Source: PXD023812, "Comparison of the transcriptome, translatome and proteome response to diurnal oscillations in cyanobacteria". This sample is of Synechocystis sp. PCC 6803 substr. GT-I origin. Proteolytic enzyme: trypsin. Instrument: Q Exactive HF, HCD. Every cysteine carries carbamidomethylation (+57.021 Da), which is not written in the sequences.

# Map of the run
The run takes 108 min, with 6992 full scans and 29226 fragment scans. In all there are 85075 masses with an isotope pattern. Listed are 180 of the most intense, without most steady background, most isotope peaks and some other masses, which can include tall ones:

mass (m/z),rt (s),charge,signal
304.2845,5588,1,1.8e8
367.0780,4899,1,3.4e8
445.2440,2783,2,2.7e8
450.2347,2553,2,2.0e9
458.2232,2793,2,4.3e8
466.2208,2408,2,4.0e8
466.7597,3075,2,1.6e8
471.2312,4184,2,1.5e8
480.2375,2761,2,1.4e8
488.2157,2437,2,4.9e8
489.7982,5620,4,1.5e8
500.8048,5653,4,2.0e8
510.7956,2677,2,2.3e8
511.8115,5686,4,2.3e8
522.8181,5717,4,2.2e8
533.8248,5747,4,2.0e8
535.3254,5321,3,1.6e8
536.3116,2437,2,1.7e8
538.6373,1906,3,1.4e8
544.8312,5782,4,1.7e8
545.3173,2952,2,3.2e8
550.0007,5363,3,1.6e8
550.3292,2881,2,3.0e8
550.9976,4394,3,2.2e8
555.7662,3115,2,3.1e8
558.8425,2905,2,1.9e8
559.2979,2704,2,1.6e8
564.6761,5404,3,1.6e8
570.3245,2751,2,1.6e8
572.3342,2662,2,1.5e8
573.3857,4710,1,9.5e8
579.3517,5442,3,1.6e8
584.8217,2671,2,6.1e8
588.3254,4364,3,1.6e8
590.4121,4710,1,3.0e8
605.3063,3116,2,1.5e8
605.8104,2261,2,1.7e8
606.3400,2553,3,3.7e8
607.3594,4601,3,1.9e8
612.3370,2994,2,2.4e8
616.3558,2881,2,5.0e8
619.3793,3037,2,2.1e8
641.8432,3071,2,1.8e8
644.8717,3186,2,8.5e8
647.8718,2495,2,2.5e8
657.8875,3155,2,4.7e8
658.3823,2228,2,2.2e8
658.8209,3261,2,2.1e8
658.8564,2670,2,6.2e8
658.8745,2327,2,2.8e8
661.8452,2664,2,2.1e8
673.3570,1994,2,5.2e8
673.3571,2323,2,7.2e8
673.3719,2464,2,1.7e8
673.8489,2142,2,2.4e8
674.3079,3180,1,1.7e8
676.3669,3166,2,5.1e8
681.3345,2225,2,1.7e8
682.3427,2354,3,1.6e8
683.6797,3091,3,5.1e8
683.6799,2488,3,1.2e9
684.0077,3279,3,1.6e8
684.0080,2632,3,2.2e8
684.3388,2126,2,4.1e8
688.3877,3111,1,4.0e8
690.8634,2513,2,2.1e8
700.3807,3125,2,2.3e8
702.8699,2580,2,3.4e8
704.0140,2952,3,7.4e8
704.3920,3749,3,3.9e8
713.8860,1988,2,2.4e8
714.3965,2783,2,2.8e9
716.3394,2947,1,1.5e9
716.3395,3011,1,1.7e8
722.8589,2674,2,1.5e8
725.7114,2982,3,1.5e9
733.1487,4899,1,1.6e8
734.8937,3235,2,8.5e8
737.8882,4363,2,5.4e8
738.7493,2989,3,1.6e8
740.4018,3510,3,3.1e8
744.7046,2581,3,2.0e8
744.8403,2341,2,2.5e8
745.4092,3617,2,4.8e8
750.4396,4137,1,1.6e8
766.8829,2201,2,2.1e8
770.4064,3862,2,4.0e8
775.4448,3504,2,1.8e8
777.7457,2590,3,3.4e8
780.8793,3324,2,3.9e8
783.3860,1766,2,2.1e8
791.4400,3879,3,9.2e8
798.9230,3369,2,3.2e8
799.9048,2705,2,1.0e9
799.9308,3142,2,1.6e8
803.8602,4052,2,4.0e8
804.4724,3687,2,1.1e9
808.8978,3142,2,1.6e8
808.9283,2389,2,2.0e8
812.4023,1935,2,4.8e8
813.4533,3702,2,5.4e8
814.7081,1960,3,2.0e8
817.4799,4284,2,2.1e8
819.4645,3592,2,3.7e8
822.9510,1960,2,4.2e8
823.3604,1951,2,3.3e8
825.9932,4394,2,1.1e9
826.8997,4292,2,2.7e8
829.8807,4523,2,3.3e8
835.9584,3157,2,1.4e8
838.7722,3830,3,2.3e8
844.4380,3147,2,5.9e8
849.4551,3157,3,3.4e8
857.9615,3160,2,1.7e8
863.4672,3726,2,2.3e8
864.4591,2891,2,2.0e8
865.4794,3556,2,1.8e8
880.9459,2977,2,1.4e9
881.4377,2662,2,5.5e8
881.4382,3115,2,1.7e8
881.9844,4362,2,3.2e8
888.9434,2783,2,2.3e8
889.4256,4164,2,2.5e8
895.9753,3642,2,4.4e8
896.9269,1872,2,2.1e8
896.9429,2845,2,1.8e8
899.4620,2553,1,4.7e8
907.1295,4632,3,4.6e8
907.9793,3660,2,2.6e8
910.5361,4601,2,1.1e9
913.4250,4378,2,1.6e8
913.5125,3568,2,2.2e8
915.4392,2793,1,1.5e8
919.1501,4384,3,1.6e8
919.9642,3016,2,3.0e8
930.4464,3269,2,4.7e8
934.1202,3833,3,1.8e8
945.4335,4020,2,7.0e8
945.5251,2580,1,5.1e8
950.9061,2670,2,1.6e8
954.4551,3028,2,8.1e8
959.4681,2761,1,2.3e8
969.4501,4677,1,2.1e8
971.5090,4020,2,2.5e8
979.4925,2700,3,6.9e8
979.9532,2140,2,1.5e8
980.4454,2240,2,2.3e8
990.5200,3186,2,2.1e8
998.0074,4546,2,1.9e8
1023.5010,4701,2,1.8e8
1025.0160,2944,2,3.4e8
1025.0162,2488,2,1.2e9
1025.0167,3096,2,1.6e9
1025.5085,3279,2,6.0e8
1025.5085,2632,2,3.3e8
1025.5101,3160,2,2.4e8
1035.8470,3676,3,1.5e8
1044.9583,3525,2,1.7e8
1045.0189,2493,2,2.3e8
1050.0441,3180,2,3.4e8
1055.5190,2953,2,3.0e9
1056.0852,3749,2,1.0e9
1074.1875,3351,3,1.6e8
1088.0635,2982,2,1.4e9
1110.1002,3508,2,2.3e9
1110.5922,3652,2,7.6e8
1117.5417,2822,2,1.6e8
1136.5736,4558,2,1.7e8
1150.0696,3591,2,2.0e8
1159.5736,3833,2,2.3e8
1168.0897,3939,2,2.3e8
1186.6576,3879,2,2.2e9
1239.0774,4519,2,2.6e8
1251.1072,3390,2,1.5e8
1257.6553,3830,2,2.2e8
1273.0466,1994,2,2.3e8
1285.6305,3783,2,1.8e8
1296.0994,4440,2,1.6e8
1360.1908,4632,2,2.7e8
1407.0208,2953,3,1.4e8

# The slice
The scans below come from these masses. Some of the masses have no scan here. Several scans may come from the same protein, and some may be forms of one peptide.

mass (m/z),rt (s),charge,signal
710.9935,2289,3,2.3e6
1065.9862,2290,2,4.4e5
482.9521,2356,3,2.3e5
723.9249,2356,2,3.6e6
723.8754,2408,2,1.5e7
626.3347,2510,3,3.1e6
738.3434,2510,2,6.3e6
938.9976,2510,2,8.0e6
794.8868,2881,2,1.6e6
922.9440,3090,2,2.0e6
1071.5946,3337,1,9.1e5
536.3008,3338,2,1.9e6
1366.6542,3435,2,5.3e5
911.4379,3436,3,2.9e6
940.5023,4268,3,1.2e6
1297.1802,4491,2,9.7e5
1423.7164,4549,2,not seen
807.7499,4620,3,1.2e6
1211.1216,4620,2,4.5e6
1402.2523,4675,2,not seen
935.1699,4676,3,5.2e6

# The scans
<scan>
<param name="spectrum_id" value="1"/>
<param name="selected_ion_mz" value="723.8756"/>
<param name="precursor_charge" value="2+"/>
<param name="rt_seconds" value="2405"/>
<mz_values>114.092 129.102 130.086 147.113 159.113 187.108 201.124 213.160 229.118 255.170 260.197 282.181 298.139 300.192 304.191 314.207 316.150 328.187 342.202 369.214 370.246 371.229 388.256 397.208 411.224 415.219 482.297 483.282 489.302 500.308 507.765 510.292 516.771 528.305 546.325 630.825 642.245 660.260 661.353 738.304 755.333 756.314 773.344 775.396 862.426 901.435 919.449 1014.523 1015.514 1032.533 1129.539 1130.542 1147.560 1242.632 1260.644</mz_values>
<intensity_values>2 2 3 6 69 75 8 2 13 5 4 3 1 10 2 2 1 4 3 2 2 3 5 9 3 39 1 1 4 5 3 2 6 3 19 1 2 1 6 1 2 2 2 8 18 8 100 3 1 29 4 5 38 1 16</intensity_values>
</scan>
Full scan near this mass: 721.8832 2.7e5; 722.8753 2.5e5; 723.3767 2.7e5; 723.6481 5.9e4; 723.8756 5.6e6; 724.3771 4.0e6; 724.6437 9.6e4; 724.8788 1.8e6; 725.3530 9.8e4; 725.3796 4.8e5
Peak annotations: 147.113 = y1 +K | 260.197 = y2 +L | 388.256 = y3 +Q | 489.302 = y4 +T | 546.325 = y5 +G | 661.353 = y6 +D | 775.396 = y7 +N | 862.426 = y8 +S | 919.449 = y9 +G | 1032.533 = y10 +I | 516.771 = y10++ | 1147.560 = y11 +D | 1260.644 = y12 +L | 630.825 = y12++ | 187.108 = b2 +SV | 300.192 = b3 +L | 415.219 = b4 +D | 528.305 = b5 +I | 901.435 = b9 | 129.102 = y1-H2O | 130.086 = y1-NH3 | 370.246 = y3-H2O | 371.229 = y3-NH3 | 1014.523 = y10-H2O | 1015.514 = y10-NH3 | 507.765 = y10-H2O++ | 1129.539 = y11-H2O | 1130.542 = y11-NH3 | 1242.632 = y12-H2O | 282.181 = b3-H2O | 397.208 = b4-H2O | 510.292 = b5-H2O | 159.113 = a2 | 500.308 = a5 | 201.124 = internal LD-CO | 213.160 = internal VL | 229.118 = internal LD | 328.187 = internal VLD | 342.202 = internal LDI
Possible sequences:
1. SVLDIGSNDGTQLK - 0.99
Source protein: Slr1763 protein (slr1763, P73040)

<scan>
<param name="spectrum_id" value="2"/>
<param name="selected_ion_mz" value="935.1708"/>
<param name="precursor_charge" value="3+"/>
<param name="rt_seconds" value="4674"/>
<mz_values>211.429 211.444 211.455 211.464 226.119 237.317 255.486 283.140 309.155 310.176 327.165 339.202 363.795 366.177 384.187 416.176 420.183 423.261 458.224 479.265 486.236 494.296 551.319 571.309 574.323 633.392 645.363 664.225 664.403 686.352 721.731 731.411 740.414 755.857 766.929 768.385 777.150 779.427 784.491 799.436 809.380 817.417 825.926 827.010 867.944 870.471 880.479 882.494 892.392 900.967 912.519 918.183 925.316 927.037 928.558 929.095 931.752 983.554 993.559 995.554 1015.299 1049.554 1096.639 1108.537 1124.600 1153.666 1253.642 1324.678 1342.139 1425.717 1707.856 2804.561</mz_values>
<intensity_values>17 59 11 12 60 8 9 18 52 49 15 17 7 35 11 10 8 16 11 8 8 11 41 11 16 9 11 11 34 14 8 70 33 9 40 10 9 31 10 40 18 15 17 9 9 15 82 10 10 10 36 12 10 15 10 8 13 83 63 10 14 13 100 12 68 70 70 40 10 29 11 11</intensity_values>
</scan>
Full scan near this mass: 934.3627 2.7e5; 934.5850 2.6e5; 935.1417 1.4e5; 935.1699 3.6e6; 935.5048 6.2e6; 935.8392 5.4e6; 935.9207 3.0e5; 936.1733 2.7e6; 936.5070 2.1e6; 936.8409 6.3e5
Peak annotations: 310.176 = y2 +YK | 423.261 = y3 +I | 494.296 = y4 +A | 551.319 = y5 +G | 664.403 = y6 +L | 779.427 = y7 +D | 880.479 = y8 +T | 993.559 = y9 +I | 1124.600 = y10 +M | 1253.642 = y11 +E | 1324.678 = y12 +A | 1425.717 = y13 +T | 825.926 = y15++ +PQ | 1707.856 = y16 +G | 339.202 = b4 | 686.352 = b7 +PYS | 799.436 = b8 +I | 912.519 = b9 +I | 983.554 = b10 +A | 1096.639 = b11 +L | 1153.666 = b12 +G | 768.385 = y14-H2O++ | 817.417 = y15-NH3++ | 226.119 = internal PQ | 283.140 = internal GPQ | 309.155 = internal PQT-H2O | 327.165 = internal PQT | 384.187 = internal GPQT | 486.236 = internal PGAPY | 574.323 = internal PYSII | 645.363 = internal PYSIIA
Possible sequences:
1. LPGAPYSIIALGPQTAEMITDLGAIYK - 0.99
Source protein: Photosystem II assembly lipoprotein Ycf48 (ycf48, P73069)

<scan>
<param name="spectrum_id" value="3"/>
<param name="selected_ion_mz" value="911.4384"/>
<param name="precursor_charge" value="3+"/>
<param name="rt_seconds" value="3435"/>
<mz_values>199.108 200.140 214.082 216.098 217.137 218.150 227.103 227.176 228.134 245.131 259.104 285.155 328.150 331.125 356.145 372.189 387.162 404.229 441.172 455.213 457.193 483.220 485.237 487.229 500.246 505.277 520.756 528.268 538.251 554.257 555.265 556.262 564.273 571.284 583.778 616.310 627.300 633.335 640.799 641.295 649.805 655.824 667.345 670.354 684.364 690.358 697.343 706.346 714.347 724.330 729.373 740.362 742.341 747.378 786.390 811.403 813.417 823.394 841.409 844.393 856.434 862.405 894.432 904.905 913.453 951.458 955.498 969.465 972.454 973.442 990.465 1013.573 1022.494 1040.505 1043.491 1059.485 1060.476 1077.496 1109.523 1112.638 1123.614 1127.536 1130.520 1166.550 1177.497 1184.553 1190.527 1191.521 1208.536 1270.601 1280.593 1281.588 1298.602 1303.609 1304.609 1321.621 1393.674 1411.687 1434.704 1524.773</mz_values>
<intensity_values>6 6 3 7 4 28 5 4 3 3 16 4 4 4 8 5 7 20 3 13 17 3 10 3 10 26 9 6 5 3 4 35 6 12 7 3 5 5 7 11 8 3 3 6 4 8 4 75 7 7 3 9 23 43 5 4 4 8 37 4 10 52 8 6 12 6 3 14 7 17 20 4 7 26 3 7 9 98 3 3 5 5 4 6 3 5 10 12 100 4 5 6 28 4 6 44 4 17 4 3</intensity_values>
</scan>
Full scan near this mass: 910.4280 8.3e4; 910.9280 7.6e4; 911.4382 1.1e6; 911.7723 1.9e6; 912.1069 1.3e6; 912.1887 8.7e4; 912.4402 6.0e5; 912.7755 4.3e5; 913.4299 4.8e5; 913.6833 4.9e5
Peak annotations: 218.150 = y2 +AK | 404.229 = y3 +W | 505.277 = y4 +T | 633.335 = y5 +Q | 690.358 = y6 +G | 747.378 = y7 +G | 862.405 = y8 +D | 990.465 = y9 +Q | 1077.496 = y10 +S | 1208.536 = y11 +M | 1321.621 = y12 +L | 1434.704 = y13 +L | 199.108 = b2 +TP | 328.150 = b3 +E | 457.193 = b4 +E | 556.262 = b5 +V | 742.341 = b6 +W | 841.409 = b7 +V | 969.465 = b9 +AG | 1040.505 = b10 +A | 1127.536 = b11 +S | 1184.553 = b12 +G | 1298.602 = b13 +N | 1411.687 = b14 +L | 1524.773 = b15 +L | 200.140 = y2-H2O | 616.310 = y5-NH3 | 729.373 = y7-H2O | 844.393 = y8-H2O | 972.454 = y9-H2O | 973.442 = y9-NH3 | 1059.485 = y10-H2O | 1060.476 = y10-NH3 | 1190.527 = y11-H2O | 1303.609 = y12-H2O | 538.251 = b5-H2O | 724.330 = b6-H2O | 823.394 = b7-H2O | 894.432 = b8-H2O | 951.458 = b9-H2O | 1022.494 = b10-H2O | 1109.523 = b11-H2O | 1166.550 = b12-H2O | 1280.593 = b13-H2O | 1393.674 = b14-H2O | 528.268 = a5 | 714.347 = a6 | 813.417 = a7 | 1270.601 = a13 | 216.098 = internal SQ | 217.137 = internal LM-CO | 227.103 = internal PE | 227.176 = internal LL | 228.134 = internal NL | 245.131 = internal LM | 259.104 = internal SGN | 285.155 = internal GNL | 331.125 = internal SQD | 356.145 = internal PEE | 372.189 = internal SGNL | 455.213 = internal PEEV | 487.229 = internal QTWA | 641.295 = internal PEEVW | 740.362 = internal PEEVWV | 1191.521 = y11-H2O isotope | 1281.588 = b13-H2O isotope | 1304.609 = y12-H2O isotope
Possible sequences:
1. TPEEVWVAGASGNLLMSQDGGQTWAK - 0.98
Source protein: Photosystem II assembly lipoprotein Ycf48 (ycf48, P73069)

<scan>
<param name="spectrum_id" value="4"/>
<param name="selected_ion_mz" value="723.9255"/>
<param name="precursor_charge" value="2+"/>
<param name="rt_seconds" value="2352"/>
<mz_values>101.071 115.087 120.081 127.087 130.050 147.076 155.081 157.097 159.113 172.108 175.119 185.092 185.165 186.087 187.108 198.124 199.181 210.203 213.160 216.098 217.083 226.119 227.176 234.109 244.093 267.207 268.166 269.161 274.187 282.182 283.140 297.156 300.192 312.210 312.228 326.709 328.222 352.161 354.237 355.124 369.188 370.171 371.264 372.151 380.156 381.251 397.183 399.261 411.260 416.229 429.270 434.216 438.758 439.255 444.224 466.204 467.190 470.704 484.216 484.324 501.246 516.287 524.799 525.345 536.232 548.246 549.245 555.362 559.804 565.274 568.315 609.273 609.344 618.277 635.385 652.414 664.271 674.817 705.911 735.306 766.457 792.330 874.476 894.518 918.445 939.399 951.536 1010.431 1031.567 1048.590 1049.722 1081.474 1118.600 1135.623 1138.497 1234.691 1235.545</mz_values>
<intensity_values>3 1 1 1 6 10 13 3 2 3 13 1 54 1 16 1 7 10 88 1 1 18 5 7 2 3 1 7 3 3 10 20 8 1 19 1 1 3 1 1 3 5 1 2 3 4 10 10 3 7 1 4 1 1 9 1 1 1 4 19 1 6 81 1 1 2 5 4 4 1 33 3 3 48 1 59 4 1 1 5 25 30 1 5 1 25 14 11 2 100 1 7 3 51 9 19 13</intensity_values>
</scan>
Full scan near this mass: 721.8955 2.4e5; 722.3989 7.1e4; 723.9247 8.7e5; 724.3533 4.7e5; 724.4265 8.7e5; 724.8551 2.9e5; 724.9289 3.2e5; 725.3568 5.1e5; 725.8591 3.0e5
Peak annotations: 175.119 = y1 +R | 274.187 = y2 +V | 484.324 = y4 +PL | 555.362 = y5 +A | 652.414 = y6 +P | 766.457 = y7 +N | 894.518 = y8 +Q | 951.536 = y9 +G | 1048.590 = y10 +P | 524.799 = y10++ | 1135.623 = y11 +S | 568.315 = y11++ | 1234.691 = y12 +V | 213.160 = b2 +VL | 312.228 = b3 +V | 399.261 = b4 +S | 635.385 = y6-NH3 | 1031.567 = y10-NH3 | 516.287 = y10-NH3++ | 1118.600 = y11-NH3 | 559.804 = y11-NH3++ | 381.251 = b4-H2O | 874.476 = b9-H2O | 185.165 = a2 | 371.264 = a4 | 127.087 = internal PG-CO | 155.081 = internal PG | 157.097 = internal SP-CO | 159.113 = internal VS-CO | 185.092 = internal SP | 186.087 = internal GQ | 187.108 = internal VS | 282.182 = internal APL | 283.140 = internal PGQ | 300.192 = internal LVS | 370.171 = internal SPGQ | 397.183 = internal PGQN | 565.274 = internal PGQNPA | 101.071 = Q immonium
Possible sequences:
1. VLVSPGQNPAPLVR - 0.99
Source protein: Gamma-glutamyl phosphate reductase 2 (proA2, Q55167)

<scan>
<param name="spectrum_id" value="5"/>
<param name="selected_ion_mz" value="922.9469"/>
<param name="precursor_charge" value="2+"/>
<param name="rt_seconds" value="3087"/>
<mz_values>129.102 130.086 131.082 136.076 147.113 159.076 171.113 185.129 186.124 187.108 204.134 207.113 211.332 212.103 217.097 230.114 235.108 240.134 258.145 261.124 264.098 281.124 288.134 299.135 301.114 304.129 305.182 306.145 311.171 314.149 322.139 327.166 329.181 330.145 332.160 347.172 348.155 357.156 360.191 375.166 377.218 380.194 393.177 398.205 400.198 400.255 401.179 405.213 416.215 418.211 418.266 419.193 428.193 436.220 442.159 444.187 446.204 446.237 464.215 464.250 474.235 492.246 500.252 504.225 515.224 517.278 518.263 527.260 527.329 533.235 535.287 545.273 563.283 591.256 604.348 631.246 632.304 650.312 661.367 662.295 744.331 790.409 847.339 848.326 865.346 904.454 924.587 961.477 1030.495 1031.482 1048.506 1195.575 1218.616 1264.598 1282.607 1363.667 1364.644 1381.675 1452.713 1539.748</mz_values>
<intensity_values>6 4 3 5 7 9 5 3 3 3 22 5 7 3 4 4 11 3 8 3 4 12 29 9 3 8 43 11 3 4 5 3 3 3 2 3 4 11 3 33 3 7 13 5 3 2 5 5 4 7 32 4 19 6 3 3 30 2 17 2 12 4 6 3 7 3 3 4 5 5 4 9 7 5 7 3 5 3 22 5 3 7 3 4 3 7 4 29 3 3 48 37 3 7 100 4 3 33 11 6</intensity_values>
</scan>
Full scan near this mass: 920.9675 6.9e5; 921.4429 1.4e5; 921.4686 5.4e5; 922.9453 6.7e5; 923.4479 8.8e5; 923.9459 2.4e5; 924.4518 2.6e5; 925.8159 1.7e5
Peak annotations: 147.113 = y1 +K | 204.134 = y2 +G | 305.182 = y3 +T | 418.266 = y4 +I | 604.348 = y5 +W | 661.367 = y6 +G | 790.409 = y7 +E | 904.454 = y8 +N | 961.477 = y9 +G | 1048.506 = y10 +S | 1195.575 = y11 +F | 1282.607 = y12 +S | 1381.675 = y13 +V | 1452.713 = y14 +A | 1539.748 = y15 +S | 159.076 = b2 +AS | 306.145 = b3 +F | 393.177 = b4 +S | 464.215 = b5 +A | 563.283 = b6 +V | 650.312 = b7 +S | 129.102 = y1-H2O | 130.086 = y1-NH3 | 186.124 = y2-H2O | 187.108 = y2-NH3 | 400.255 = y4-H2O | 1030.495 = y10-H2O | 1031.482 = y10-NH3 | 1264.598 = y12-H2O | 1363.667 = y13-H2O | 1364.644 = y13-NH3 | 288.134 = b3-H2O | 375.166 = b4-H2O | 446.204 = b5-H2O | 545.273 = b6-H2O | 632.304 = b7-H2O | 131.082 = a2 | 436.220 = a5 | 535.287 = a6 | 171.113 = internal AV | 207.113 = internal SF-CO | 217.097 = internal SF-H2O | 235.108 = internal SF | 240.134 = internal SAV-H2O | 258.145 = internal SAV | 301.114 = internal GNE | 304.129 = internal SFS-H2O | 322.139 = internal SFS | 405.213 = internal FSAV
Possible sequences:
1. ASFSAVSFSGNEGWITGK - 0.99
Source protein: Photosystem II assembly lipoprotein Ycf48 (ycf48, P73069)

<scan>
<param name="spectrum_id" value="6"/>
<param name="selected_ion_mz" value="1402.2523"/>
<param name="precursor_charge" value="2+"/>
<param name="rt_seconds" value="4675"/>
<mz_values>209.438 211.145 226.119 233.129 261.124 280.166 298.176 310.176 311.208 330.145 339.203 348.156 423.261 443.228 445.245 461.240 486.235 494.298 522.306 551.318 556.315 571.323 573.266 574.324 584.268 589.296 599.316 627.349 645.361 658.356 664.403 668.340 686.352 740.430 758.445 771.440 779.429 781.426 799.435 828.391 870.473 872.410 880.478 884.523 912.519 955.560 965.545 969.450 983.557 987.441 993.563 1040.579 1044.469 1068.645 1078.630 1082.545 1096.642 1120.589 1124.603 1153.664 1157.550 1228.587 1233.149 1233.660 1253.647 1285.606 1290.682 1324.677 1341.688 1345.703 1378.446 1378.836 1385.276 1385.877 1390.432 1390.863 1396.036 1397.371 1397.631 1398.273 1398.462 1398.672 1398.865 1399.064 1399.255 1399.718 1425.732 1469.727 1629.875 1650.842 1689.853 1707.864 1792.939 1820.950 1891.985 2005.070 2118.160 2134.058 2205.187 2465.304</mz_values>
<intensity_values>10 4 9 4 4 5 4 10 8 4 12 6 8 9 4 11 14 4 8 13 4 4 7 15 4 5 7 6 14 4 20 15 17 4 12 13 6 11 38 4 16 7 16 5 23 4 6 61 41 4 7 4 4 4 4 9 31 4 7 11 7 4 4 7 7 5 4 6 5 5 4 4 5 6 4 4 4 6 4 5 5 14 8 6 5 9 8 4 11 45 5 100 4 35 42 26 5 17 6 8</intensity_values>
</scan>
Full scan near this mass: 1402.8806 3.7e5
The same neutral mass as scan 2, in a different charge state and at about the same time. Recurring here: that scan's y7, y8, y9, y10, y11, y12, y13 and y16.
Peak annotations: 310.176 = y2 +YK | 423.261 = y3 +I | 494.298 = y4 +A | 551.318 = y5 +G | 664.403 = y6 +L | 779.429 = y7 +D | 880.478 = y8 +T | 993.563 = y9 +I | 1124.603 = y10 +M | 1253.647 = y11 +E | 1324.677 = y12 +A | 1425.732 = y13 +T | 1650.842 = y15 +PQ | 1707.864 = y16 +G | 1820.950 = y17 +L | 1891.985 = y18 +A | 2005.070 = y19 +I | 2118.160 = y20 +I | 2205.187 = y21 +S | 2465.304 = y23 +PY | 1233.149 = y23++ | 1345.703 = y26++ +PGA | 211.145 = b2 +LP | 339.203 = b4 +GA | 599.316 = b6 +PY | 686.352 = b7 +S | 799.435 = b8 +I | 912.519 = b9 +I | 983.557 = b10 +A | 1096.642 = b11 +L | 1153.664 = b12 +G | 1689.853 = y16-H2O | 668.340 = b7-H2O | 781.426 = b8-H2O | 965.545 = b10-H2O | 1078.630 = b11-H2O | 1792.939 = b18-H2O | 311.208 = a4 | 571.323 = a6 | 658.356 = a7 | 771.440 = a8 | 884.523 = a9 | 955.560 = a10 | 1068.645 = a11 | 226.119 = internal PQ | 233.129 = internal PY-CO | 261.124 = internal PY | 330.145 = internal PYS-H2O | 348.156 = internal PYS | 461.240 = internal PYSI | 486.235 = internal PGAPY | 573.266 = internal PGAPYS | 574.324 = internal PYSII | 645.361 = internal PYSIIA | 1233.660 = y23++ isotope
Possible sequences:
1. LPGAPYSIIALGPQTAEMITDLGAIYK - 0.99
Source protein: Photosystem II assembly lipoprotein Ycf48 (ycf48, P73069)

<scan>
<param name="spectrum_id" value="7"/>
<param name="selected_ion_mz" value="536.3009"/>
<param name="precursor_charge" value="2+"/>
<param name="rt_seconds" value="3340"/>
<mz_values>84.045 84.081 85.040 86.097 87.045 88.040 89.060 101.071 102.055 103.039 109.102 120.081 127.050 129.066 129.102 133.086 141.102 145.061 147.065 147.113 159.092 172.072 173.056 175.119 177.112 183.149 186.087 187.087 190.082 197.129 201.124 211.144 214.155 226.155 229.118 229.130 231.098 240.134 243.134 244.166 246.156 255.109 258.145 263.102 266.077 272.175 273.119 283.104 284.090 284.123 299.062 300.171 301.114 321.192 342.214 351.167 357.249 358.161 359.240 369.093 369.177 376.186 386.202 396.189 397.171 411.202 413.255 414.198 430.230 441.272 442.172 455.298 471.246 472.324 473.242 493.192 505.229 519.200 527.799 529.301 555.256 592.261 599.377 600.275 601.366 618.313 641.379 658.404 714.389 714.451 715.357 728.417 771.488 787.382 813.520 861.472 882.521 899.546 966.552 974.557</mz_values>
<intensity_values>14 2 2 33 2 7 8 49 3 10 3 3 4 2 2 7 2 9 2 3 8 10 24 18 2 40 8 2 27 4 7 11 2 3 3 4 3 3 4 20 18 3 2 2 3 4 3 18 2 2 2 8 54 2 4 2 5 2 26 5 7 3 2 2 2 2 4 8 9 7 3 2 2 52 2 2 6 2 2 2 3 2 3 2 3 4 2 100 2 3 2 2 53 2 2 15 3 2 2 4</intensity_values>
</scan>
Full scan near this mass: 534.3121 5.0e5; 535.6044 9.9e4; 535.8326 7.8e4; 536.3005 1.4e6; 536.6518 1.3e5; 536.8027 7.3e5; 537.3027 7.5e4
Peak annotations: 175.119 = y1 +R | 246.156 = y2 +A | 359.240 = y3 +L | 472.324 = y4 +L | 658.404 = y5 +W | 771.488 = y6 +L | 899.546 = y7 +Q | 173.056 = b2 +DG | 301.114 = b3 +Q | 414.198 = b4 +L | 600.275 = b5 +W | 229.130 = y2-NH3 | 342.214 = y3-NH3 | 455.298 = y4-NH3 | 641.379 = y5-NH3 | 321.192 = y5-NH3++ | 882.521 = y7-NH3 | 283.104 = b3-H2O | 284.090 = b3-NH3 | 396.189 = b4-H2O | 397.171 = b4-NH3 | 88.040 = a1 | 145.061 = a2 | 273.119 = a3 | 386.202 = a4 | 186.087 = internal GQ | 272.175 = internal LW-CO | 300.171 = internal LW | 413.255 = internal LWL | 84.045 = Q-NH3 immonium | 86.097 = L/I immonium | 101.071 = Q immonium | 159.092 = W immonium
Possible sequences:
1. DGQLWLLAR - 0.99
Source protein: Photosystem II assembly lipoprotein Ycf48 (ycf48, P73069)

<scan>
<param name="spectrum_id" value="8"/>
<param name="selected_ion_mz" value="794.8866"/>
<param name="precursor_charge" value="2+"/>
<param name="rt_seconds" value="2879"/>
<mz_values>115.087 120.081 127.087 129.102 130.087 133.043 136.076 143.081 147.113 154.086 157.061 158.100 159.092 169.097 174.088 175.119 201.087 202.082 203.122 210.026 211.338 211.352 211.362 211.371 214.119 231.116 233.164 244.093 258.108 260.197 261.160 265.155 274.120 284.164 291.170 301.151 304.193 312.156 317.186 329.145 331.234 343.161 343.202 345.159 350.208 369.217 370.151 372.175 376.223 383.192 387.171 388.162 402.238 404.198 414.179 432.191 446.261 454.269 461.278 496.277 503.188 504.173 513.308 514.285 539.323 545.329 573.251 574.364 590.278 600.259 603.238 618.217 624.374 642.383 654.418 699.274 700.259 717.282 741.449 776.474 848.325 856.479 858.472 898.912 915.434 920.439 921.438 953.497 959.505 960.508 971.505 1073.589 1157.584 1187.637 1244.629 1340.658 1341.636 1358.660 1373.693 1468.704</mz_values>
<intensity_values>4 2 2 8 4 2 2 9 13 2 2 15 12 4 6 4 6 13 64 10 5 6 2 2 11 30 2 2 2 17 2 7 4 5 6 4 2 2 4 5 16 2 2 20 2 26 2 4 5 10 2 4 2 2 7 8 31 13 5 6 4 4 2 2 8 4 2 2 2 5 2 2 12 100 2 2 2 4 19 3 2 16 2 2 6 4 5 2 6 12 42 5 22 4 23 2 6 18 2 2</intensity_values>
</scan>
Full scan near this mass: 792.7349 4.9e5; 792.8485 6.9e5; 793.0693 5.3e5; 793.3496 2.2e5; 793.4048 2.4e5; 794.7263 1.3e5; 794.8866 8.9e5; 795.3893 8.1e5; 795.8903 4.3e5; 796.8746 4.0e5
Peak annotations: 147.113 = y1 +K | 260.197 = y2 +L | 331.234 = y3 +A | 446.261 = y4 +N[Deamidated] | 545.329 = y5 +V | 642.383 = y6 +P | 741.449 = y7 +V | 856.479 = y8 +D | 971.505 = y9 +D | 1157.584 = y10 +W | 1358.660 = y12 +NS | 231.116 = b2 +MV | 345.159 = b3 +N | 432.191 = b4 +S | 848.325 = b7 +WDD | 129.102 = y1-H2O | 130.087 = y1-NH3 | 953.497 = y9-H2O | 1340.658 = y12-H2O | 1341.636 = y12-NH3 | 414.179 = b4-H2O | 600.259 = b5-H2O | 203.122 = a2 | 404.198 = a4 | 174.088 = internal NS-CO | 202.082 = internal NS | 214.119 = internal VN | 274.120 = internal SW | 301.151 = internal VNS | 312.156 = internal DVP | 370.151 = internal NSW-H2O | 383.192 = internal PVN[Deamidated]A | 388.162 = internal NSW | 496.277 = internal PVN[Deamidated]AL | 503.188 = internal NSWD | 504.173 = internal SWDD | 159.092 = W immonium
Possible sequences:
1. MVNSWDDVPVN[Deamidated]ALK - 0.99
Source protein: Ssl2717 protein (ssl2717, P74146)

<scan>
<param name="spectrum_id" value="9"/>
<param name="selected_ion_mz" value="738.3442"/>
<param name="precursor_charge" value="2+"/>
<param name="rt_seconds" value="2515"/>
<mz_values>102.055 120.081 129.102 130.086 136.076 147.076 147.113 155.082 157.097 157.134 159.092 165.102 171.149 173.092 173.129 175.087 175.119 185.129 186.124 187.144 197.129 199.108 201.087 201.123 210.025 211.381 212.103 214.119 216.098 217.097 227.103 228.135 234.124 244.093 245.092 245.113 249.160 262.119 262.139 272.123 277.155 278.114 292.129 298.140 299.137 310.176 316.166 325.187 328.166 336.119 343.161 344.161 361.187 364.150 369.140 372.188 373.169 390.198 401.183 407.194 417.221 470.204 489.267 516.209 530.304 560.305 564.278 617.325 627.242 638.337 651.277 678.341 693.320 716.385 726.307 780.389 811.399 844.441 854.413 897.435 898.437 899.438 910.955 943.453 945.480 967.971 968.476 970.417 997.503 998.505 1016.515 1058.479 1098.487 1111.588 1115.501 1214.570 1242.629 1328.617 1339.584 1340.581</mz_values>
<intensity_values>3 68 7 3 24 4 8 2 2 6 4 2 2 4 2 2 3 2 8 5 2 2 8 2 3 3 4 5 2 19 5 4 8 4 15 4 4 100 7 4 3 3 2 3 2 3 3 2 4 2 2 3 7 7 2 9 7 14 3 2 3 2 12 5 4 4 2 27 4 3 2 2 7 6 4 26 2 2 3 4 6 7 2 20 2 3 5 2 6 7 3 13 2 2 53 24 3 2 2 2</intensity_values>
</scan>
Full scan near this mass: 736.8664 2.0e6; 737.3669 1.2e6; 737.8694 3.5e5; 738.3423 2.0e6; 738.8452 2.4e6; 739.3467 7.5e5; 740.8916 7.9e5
Peak annotations: 147.113 = y1 +K | 262.139 = y2 +D | 390.198 = y3 +Q | 489.267 = y4 +V | 560.305 = y5 +A | 617.325 = y6 +G | 780.389 = y7 +Y | 943.453 = y8 +Y | 1058.479 = y9 +D | 1115.501 = y10 +G | 1328.617 = y12 +NV | 262.119 = b2 +FN | 361.187 = b3 +V | 129.102 = y1-H2O | 130.086 = y1-NH3 | 245.113 = y2-NH3 | 372.188 = y3-H2O | 373.169 = y3-NH3 | 245.092 = b2-NH3 | 344.161 = b3-NH3 | 401.183 = b4-NH3 | 516.209 = b5-NH3 | 234.124 = a2 | 157.097 = internal VG | 186.124 = internal NV-CO | 214.119 = internal NV | 216.098 = internal QD-CO | 228.135 = internal VQ | 244.093 = internal QD | 272.123 = internal VGD | 292.129 = internal YGA | 336.119 = internal GDY | 343.161 = internal VQD | 120.081 = F immonium | 136.076 = Y immonium
Possible sequences:
1. FNVGDYYGAVQDK - 0.99
Source protein: Glycogen phosphorylase (glgP, P73511)
Likely interfering peptide: YNPPSGGPAEPEATQWIQNR [z=3] - 175.119 = y1 | 278.114 = b2 | 417.221 = y3 | 530.304 = y4 | 716.385 = y5 | 844.441 = y6 | 1242.629 = y10

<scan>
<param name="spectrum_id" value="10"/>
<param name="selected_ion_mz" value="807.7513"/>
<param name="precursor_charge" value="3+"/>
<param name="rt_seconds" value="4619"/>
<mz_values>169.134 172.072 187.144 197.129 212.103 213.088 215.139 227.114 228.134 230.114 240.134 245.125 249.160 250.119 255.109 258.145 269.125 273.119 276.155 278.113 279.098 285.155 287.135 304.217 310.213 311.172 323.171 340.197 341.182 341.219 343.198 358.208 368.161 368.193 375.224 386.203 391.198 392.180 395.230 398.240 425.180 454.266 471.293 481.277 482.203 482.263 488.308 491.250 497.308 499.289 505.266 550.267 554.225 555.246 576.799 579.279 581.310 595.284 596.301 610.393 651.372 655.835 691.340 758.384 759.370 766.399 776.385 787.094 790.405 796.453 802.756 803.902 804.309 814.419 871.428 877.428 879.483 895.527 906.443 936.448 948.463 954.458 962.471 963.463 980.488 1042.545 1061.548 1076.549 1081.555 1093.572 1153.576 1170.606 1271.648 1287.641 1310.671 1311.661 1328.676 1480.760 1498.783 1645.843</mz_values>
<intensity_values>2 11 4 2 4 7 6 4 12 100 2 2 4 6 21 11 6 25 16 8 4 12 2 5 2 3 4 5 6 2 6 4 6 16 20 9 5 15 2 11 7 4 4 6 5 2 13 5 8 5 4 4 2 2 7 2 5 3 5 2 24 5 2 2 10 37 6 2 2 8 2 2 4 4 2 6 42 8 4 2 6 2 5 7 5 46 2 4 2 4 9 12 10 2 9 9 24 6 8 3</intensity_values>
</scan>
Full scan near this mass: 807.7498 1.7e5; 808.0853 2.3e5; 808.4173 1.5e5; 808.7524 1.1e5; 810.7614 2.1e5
Peak annotations: 276.155 = y2 +EK | 375.224 = y3 +V | 488.308 = y4 +L | 651.372 = y5 +Y | 766.399 = y6 +D | 879.483 = y7 +L | 1042.545 = y8 +Y | 1170.606 = y9 +Q | 1271.648 = y10 +T | 1328.676 = y11 +G | 1498.783 = y13 +GI | 1645.843 = y14 +F | 172.072 = b2 +GN | 273.119 = b3 +T | 386.203 = b4 +L | 499.289 = b5 +L | 980.488 = b9 | 1093.572 = b10 +I | 258.145 = y2-H2O | 1153.576 = y9-NH3 | 576.799 = y9-H2O++ | 1310.671 = y11-H2O | 655.835 = y11-H2O++ | 1480.760 = y13-H2O | 814.419 = y14-H2O++ | 255.109 = b3-H2O | 368.193 = b4-H2O | 481.277 = b5-H2O | 482.263 = b5-NH3 | 596.301 = b6-NH3 | 758.384 = b7-H2O | 759.370 = b7-NH3 | 906.443 = b8-NH3 | 962.471 = b9-H2O | 963.463 = b9-NH3 | 1076.549 = b10-NH3 | 245.125 = a3 | 358.208 = a4 | 471.293 = a5 | 187.144 = internal TL-CO | 197.129 = internal TL-H2O | 212.103 = internal TQ-H2O | 215.139 = internal TL | 228.134 = internal LN | 230.114 = internal TQ | 250.119 = internal NY-CO | 269.125 = internal GTQ-H2O | 278.113 = internal NY | 279.098 = internal DY | 287.135 = internal GTQ | 341.219 = internal LLN | 368.161 = internal YFG | 391.198 = internal LNY | 392.180 = internal YLD | 425.180 = internal NYF | 482.203 = internal NYFG | 491.250 = internal DYLV | 505.266 = internal LDYL | 555.246 = internal YLDY
Possible sequences:
1. GNTLLNYFGIGTQYLDYLVEK - 0.99
Source protein: Slr1763 protein (slr1763, P73040)

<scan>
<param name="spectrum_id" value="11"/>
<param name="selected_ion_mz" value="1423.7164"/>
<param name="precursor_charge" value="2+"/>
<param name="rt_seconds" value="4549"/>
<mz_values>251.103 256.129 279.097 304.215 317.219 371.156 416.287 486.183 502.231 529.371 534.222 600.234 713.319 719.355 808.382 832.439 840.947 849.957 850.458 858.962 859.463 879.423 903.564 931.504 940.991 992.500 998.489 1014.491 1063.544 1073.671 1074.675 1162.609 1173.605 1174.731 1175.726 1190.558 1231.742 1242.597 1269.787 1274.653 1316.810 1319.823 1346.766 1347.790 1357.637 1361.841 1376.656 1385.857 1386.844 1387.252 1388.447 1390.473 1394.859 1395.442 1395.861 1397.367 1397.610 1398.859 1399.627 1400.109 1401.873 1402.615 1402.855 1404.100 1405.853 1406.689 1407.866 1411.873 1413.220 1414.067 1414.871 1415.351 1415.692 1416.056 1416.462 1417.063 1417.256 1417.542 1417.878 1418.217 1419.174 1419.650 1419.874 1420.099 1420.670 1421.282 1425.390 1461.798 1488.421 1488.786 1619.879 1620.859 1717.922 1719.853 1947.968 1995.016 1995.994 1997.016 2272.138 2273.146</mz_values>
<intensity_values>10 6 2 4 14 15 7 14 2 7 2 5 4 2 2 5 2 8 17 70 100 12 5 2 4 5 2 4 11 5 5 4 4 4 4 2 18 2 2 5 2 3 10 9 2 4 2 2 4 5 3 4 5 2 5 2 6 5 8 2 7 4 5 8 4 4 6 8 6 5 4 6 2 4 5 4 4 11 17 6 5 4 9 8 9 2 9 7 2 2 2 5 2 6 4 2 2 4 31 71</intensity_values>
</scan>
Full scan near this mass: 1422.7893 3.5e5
Peak annotations: 808.382 = y7 | 879.423 = y8 +A | 992.500 = y9 +I | 1063.544 = y10 +A | 1162.609 = y11 +V | 1719.853 = y16 | 1947.968 = y18 +DI | 1014.491 = b9
Possible sequences:
1. VNSWLN[Deamidated]ALDINSENLVAIADDQGFVK - 0.40
2. VN[Deamidated]SWLNALDINSENLVAIADDQGFVK - 0.30
Source protein: Sll1315 protein (sll1315, P73588), if the peptide is right

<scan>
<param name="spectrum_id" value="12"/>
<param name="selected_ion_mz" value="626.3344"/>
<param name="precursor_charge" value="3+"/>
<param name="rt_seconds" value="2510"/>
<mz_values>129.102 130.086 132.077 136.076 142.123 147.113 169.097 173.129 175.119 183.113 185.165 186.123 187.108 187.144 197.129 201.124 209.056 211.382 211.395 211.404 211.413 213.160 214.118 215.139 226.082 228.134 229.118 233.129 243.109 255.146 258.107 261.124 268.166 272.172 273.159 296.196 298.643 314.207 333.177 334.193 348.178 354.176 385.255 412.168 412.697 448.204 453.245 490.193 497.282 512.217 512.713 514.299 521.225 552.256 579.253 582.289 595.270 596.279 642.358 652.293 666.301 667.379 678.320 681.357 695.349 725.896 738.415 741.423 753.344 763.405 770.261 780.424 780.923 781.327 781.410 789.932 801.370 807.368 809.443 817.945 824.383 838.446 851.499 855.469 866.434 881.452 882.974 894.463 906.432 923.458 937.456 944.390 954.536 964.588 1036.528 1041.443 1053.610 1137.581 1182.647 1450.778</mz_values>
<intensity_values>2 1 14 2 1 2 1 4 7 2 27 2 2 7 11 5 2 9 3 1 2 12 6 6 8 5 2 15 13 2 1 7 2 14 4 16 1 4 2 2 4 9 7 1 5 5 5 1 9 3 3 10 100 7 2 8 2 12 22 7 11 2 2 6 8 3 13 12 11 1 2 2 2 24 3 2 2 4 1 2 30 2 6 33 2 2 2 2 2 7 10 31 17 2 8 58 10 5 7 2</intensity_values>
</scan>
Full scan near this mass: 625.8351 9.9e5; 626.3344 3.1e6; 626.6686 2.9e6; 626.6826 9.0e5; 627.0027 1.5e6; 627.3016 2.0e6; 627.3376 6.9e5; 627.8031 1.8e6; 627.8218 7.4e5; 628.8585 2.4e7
Peak annotations: 175.119 = y1 +R | 272.172 = y2 +P | 385.255 = y3 +L | 514.299 = y4 +E | 642.358 = y5 +Q | 741.423 = y6 +V | 855.469 = y7 +N | 954.536 = y8 +V | 1053.610 = y9 +V | 1182.647 = y10 +E | 817.945 = y15++ | 243.109 = b2 +NQ | 596.279 = b6 | 695.349 = b7 +V | 824.383 = b8 +E | 923.458 = b9 +V | 255.146 = y2-NH3 | 838.446 = y7-NH3 | 226.082 = b2-NH3 | 579.253 = b6-NH3 | 678.320 = b7-NH3 | 807.368 = b8-NH3 | 906.432 = b9-NH3 | 354.176 = internal QPAG | 453.245 = internal PAGQV | 582.289 = internal PAGQVE
Possible sequences:
1. NQPAGQVEVVNVQELPR - 0.99
Source protein: Slr0013 protein (slr0013, Q55671)

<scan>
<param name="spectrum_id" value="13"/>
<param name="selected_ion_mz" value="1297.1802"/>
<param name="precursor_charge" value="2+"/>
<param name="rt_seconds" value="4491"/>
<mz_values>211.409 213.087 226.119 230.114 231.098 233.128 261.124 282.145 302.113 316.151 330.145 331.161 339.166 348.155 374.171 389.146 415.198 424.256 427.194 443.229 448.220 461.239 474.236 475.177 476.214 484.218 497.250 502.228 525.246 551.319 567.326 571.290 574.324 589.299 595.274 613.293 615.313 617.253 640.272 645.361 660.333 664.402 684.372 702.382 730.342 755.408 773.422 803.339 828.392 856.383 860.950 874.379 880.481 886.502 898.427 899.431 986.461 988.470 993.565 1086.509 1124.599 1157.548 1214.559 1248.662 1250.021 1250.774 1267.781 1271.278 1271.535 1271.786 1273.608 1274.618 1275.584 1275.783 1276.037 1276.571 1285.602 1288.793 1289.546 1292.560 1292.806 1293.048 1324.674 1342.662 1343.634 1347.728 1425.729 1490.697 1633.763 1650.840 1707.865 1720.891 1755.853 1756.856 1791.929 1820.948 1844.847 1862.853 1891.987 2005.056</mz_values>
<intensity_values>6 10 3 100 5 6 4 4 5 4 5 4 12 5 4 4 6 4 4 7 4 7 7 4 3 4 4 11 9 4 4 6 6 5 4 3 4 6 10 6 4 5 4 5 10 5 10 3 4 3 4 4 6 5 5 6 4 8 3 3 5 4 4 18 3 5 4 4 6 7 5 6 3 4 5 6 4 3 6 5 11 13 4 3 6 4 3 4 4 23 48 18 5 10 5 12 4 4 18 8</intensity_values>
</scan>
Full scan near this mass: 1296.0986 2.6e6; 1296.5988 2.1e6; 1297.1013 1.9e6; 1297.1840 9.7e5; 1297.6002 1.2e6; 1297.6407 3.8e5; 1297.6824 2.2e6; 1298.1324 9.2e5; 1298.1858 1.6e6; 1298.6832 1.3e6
Against scan 6, this peptide measures about 210.14 Da lighter. Recurring here: scan 6's y10, y12, y13, y15, y16, y17, y18 and y19. Moved by the same mass: scan 6's b7 to 476.214 (b5 here), b8 to 589.299 (b6 here), b9 to 702.382 (b7 here), b10 to 773.422 (b8 here), b11 to 886.502 (b9 here).
Peak annotations: 551.319 = y5 | 664.402 = y6 +L | 880.481 = y8 +TD | 993.565 = y9 +I | 1124.599 = y10 +M | 1324.674 = y12 +AE | 1425.729 = y13 +T | 1650.840 = y15 +PQ | 1707.865 = y16 +G | 1820.948 = y17 +L | 1891.987 = y18 +A | 2005.056 = y19 +I | 226.119 = b3 +GAP | 476.214 = b5 +YS | 589.299 = b6 +I | 702.382 = b7 +I | 773.422 = b8 +A | 886.502 = b9 +L | 571.290 = b6-H2O | 684.372 = b7-H2O | 755.408 = b8-H2O | 448.220 = a5 | 330.145 = internal PYS-H2O | 348.155 = internal PYS | 374.171 = internal EMI | 461.239 = internal PYSI | 574.324 = internal PYSII | 645.361 = internal PYSIIA
Possible sequences:
1. GAPYSIIALGPQTAEMITDLGAIYK - 0.99
Source protein: Photosystem II assembly lipoprotein Ycf48 (ycf48, P73069)

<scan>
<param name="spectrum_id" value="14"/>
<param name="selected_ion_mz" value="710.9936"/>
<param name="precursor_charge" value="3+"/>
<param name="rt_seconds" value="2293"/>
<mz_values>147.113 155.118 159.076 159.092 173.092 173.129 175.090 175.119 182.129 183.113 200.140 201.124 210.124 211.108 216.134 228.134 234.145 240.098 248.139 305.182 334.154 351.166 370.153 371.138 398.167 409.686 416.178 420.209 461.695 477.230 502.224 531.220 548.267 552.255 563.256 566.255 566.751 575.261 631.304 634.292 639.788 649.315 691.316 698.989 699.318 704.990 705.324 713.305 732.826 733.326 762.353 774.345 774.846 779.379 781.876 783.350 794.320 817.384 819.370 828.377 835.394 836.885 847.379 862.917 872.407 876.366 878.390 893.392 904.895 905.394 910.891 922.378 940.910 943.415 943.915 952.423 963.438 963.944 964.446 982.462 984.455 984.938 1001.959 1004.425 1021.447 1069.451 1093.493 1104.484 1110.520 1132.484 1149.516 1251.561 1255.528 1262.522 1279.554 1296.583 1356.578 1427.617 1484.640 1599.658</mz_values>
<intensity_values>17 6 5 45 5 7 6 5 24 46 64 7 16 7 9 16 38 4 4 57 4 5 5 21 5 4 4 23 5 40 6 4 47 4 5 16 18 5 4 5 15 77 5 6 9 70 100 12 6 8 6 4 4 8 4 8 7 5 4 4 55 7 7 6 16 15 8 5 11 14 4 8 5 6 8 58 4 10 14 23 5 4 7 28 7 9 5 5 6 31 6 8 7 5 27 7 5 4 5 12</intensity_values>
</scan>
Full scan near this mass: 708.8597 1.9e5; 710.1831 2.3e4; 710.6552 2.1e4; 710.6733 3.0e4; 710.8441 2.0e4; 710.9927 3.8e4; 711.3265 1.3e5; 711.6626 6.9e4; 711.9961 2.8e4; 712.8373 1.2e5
Peak annotations: 147.113 = y1 +K | 234.145 = y2 +S | 305.182 = y3 +A | 228.134 = b2 +QV | 893.392 = b7 | 1021.447 = b8 +Q | 1149.516 = b9 +Q | 575.261 = b9++ | 1296.583 = b10 +F | 216.134 = y2-H2O | 631.304 = y7-NH3 | 817.384 = y8-NH3 | 964.446 = y9-NH3 | 862.917 = y15-H2O++ | 943.415 = y16-NH3++ | 210.124 = b2-H2O | 211.108 = b2-NH3 | 370.153 = b3-H2O | 371.138 = b3-NH3 | 713.305 = b6-NH3 | 876.366 = b7-NH3 | 1004.425 = b8-NH3 | 502.224 = b8-H2O++ | 1132.484 = b9-NH3 | 566.255 = b9-H2O++ | 566.751 = b9-NH3++ | 1279.554 = b10-NH3 | 639.788 = b10-H2O++ | 732.826 = b11-H2O++ | 733.326 = b11-NH3++ | 783.350 = b12-H2O++ | 819.370 = b13-NH3++ | 847.379 = b14-H2O++ | 904.895 = b15-NH3++ | 200.140 = a2 | 704.990 = precursor-NH3+++ | 159.076 = internal AS | 173.092 = internal TA | 334.154 = internal FW | 563.256 = internal DRYQ | 159.092 = W immonium | 705.324 = precursor-NH3+++ isotope | 905.394 = b15-NH3++ isotope | 943.915 = y16-NH3++ isotope
Possible sequences:
1. QVCADRYQQFWTAGNASK via the M+1 peak - 0.90
Source protein: Fructose-bisphosphate aldolase class 2 (fbaA, Q55664)

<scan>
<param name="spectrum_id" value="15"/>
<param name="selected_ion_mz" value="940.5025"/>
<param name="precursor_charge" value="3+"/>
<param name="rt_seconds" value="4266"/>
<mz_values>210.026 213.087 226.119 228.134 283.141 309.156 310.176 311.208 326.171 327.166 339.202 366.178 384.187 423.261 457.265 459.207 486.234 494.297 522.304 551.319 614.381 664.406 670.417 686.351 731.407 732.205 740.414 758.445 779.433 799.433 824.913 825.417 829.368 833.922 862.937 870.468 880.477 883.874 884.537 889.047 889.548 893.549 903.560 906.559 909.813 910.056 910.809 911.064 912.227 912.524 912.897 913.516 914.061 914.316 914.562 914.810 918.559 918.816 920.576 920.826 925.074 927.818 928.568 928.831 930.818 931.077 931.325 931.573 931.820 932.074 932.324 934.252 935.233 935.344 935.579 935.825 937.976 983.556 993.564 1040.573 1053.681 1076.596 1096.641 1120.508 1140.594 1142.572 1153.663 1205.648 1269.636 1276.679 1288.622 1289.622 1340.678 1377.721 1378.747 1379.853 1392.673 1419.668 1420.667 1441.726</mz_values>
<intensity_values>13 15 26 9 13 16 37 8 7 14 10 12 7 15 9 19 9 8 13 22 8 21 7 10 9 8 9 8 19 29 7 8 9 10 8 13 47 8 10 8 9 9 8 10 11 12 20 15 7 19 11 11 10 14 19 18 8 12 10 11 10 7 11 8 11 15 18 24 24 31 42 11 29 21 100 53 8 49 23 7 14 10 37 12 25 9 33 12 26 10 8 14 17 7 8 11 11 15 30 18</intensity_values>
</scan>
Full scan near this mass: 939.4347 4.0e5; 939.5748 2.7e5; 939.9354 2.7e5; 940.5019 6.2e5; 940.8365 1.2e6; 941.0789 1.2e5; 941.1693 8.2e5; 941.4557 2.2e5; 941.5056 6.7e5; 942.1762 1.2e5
Relative to scan 2, the neutral mass is about 16.00 Da heavier. Shared peaks include that scan's y2, y3, y4, y5, y6, y7, y8 and y9. Shifted by that mass, divided by the ion's charge: scan 2's y10 to 1140.594, y11 to 1269.636, y12 to 1340.678, y13 to 1441.726, y15++ to 833.922.
Peak annotations: 310.176 = y2 +YK | 423.261 = y3 +I | 494.297 = y4 +A | 551.319 = y5 +G | 664.406 = y6 +L | 779.433 = y7 +D | 880.477 = y8 +T | 993.564 = y9 +I | 1140.594 = y10 +M[Oxidation] | 1269.636 = y11 +E | 1340.678 = y12 +A | 1441.726 = y13 +T | 833.922 = y15++ +PQ | 1276.679 = y24++ | 339.202 = b4 | 686.351 = b7 +PYS | 799.433 = b8 +I | 912.524 = b9 +I | 983.556 = b10 +A | 1096.641 = b11 +L | 1153.663 = b12 +G | 1076.596 = y10-CH4SO | 1205.648 = y11-CH4SO | 1377.721 = y13-CH4SO | 824.913 = y15-H2O++ | 825.417 = y15-NH3++ | 311.208 = a4 | 226.119 = internal PGA | 283.141 = internal GPQ | 309.156 = internal PQT-H2O | 327.166 = internal PQT | 384.187 = internal GPQT | 486.234 = internal PGAPY
Possible sequences:
1. LPGAPYSIIALGPQTAEM[Oxidation]ITDLGAIYK - 0.99
Source protein: Photosystem II assembly lipoprotein Ycf48 (ycf48, P73069)

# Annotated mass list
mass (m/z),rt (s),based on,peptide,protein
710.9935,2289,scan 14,QVCADRYQQFWTAGNASK via the M+1 peak,fbaA
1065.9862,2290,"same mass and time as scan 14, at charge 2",QVCADRYQQFWTAGNASK via the M+1 peak,fbaA
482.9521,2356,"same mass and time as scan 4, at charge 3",VLVSPGQNPAPLVR,proA2
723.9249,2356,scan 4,VLVSPGQNPAPLVR,proA2
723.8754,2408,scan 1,SVLDIGSNDGTQLK,Slr1763 protein (P73040)
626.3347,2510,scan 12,NQPAGQVEVVNVQELPR,Slr0013 protein (Q55671)
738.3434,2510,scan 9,FNVGDYYGAVQDK,glgP
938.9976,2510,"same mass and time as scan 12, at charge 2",NQPAGQVEVVNVQELPR,Slr0013 protein (Q55671)
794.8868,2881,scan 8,MVNSWDDVPVN[Deamidated]ALK,Ssl2717 protein (P74146)
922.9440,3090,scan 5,ASFSAVSFSGNEGWITGK,ycf48
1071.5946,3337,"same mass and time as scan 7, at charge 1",DGQLWLLAR,ycf48
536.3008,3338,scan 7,DGQLWLLAR,ycf48
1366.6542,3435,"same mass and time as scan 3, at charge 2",TPEEVWVAGASGNLLMSQDGGQTWAK,ycf48
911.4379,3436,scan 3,TPEEVWVAGASGNLLMSQDGGQTWAK,ycf48
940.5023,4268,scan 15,LPGAPYSIIALGPQTAEM[Oxidation]ITDLGAIYK,ycf48
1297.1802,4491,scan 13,GAPYSIIALGPQTAEMITDLGAIYK,ycf48
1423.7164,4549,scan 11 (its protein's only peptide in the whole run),VNSWLN[Deamidated]ALDINSENLVAIADDQGFVK (only a guess),"Sll1315 protein (P73588), if the peptide is right (rests on one peptide)"
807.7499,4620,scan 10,GNTLLNYFGIGTQYLDYLVEK,Slr1763 protein (P73040)
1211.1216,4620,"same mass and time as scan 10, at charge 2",GNTLLNYFGIGTQYLDYLVEK,Slr1763 protein (P73040)
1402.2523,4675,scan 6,LPGAPYSIIALGPQTAEMITDLGAIYK,ycf48
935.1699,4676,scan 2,LPGAPYSIIALGPQTAEMITDLGAIYK,ycf48

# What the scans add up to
- Scans 1 and 10: 2 peptides of Slr1763 protein (slr1763, P73040). These scans cover residues 99-112 and 317-337 of its 400 residues.
- Scans 2, 3, 5, 6, 7, 13 and 15: 5 peptides of Photosystem II assembly lipoprotein Ycf48 (ycf48, P73069). These scans cover residues 94-111, 134-160, 229-237 and 273-298 of its 342 residues.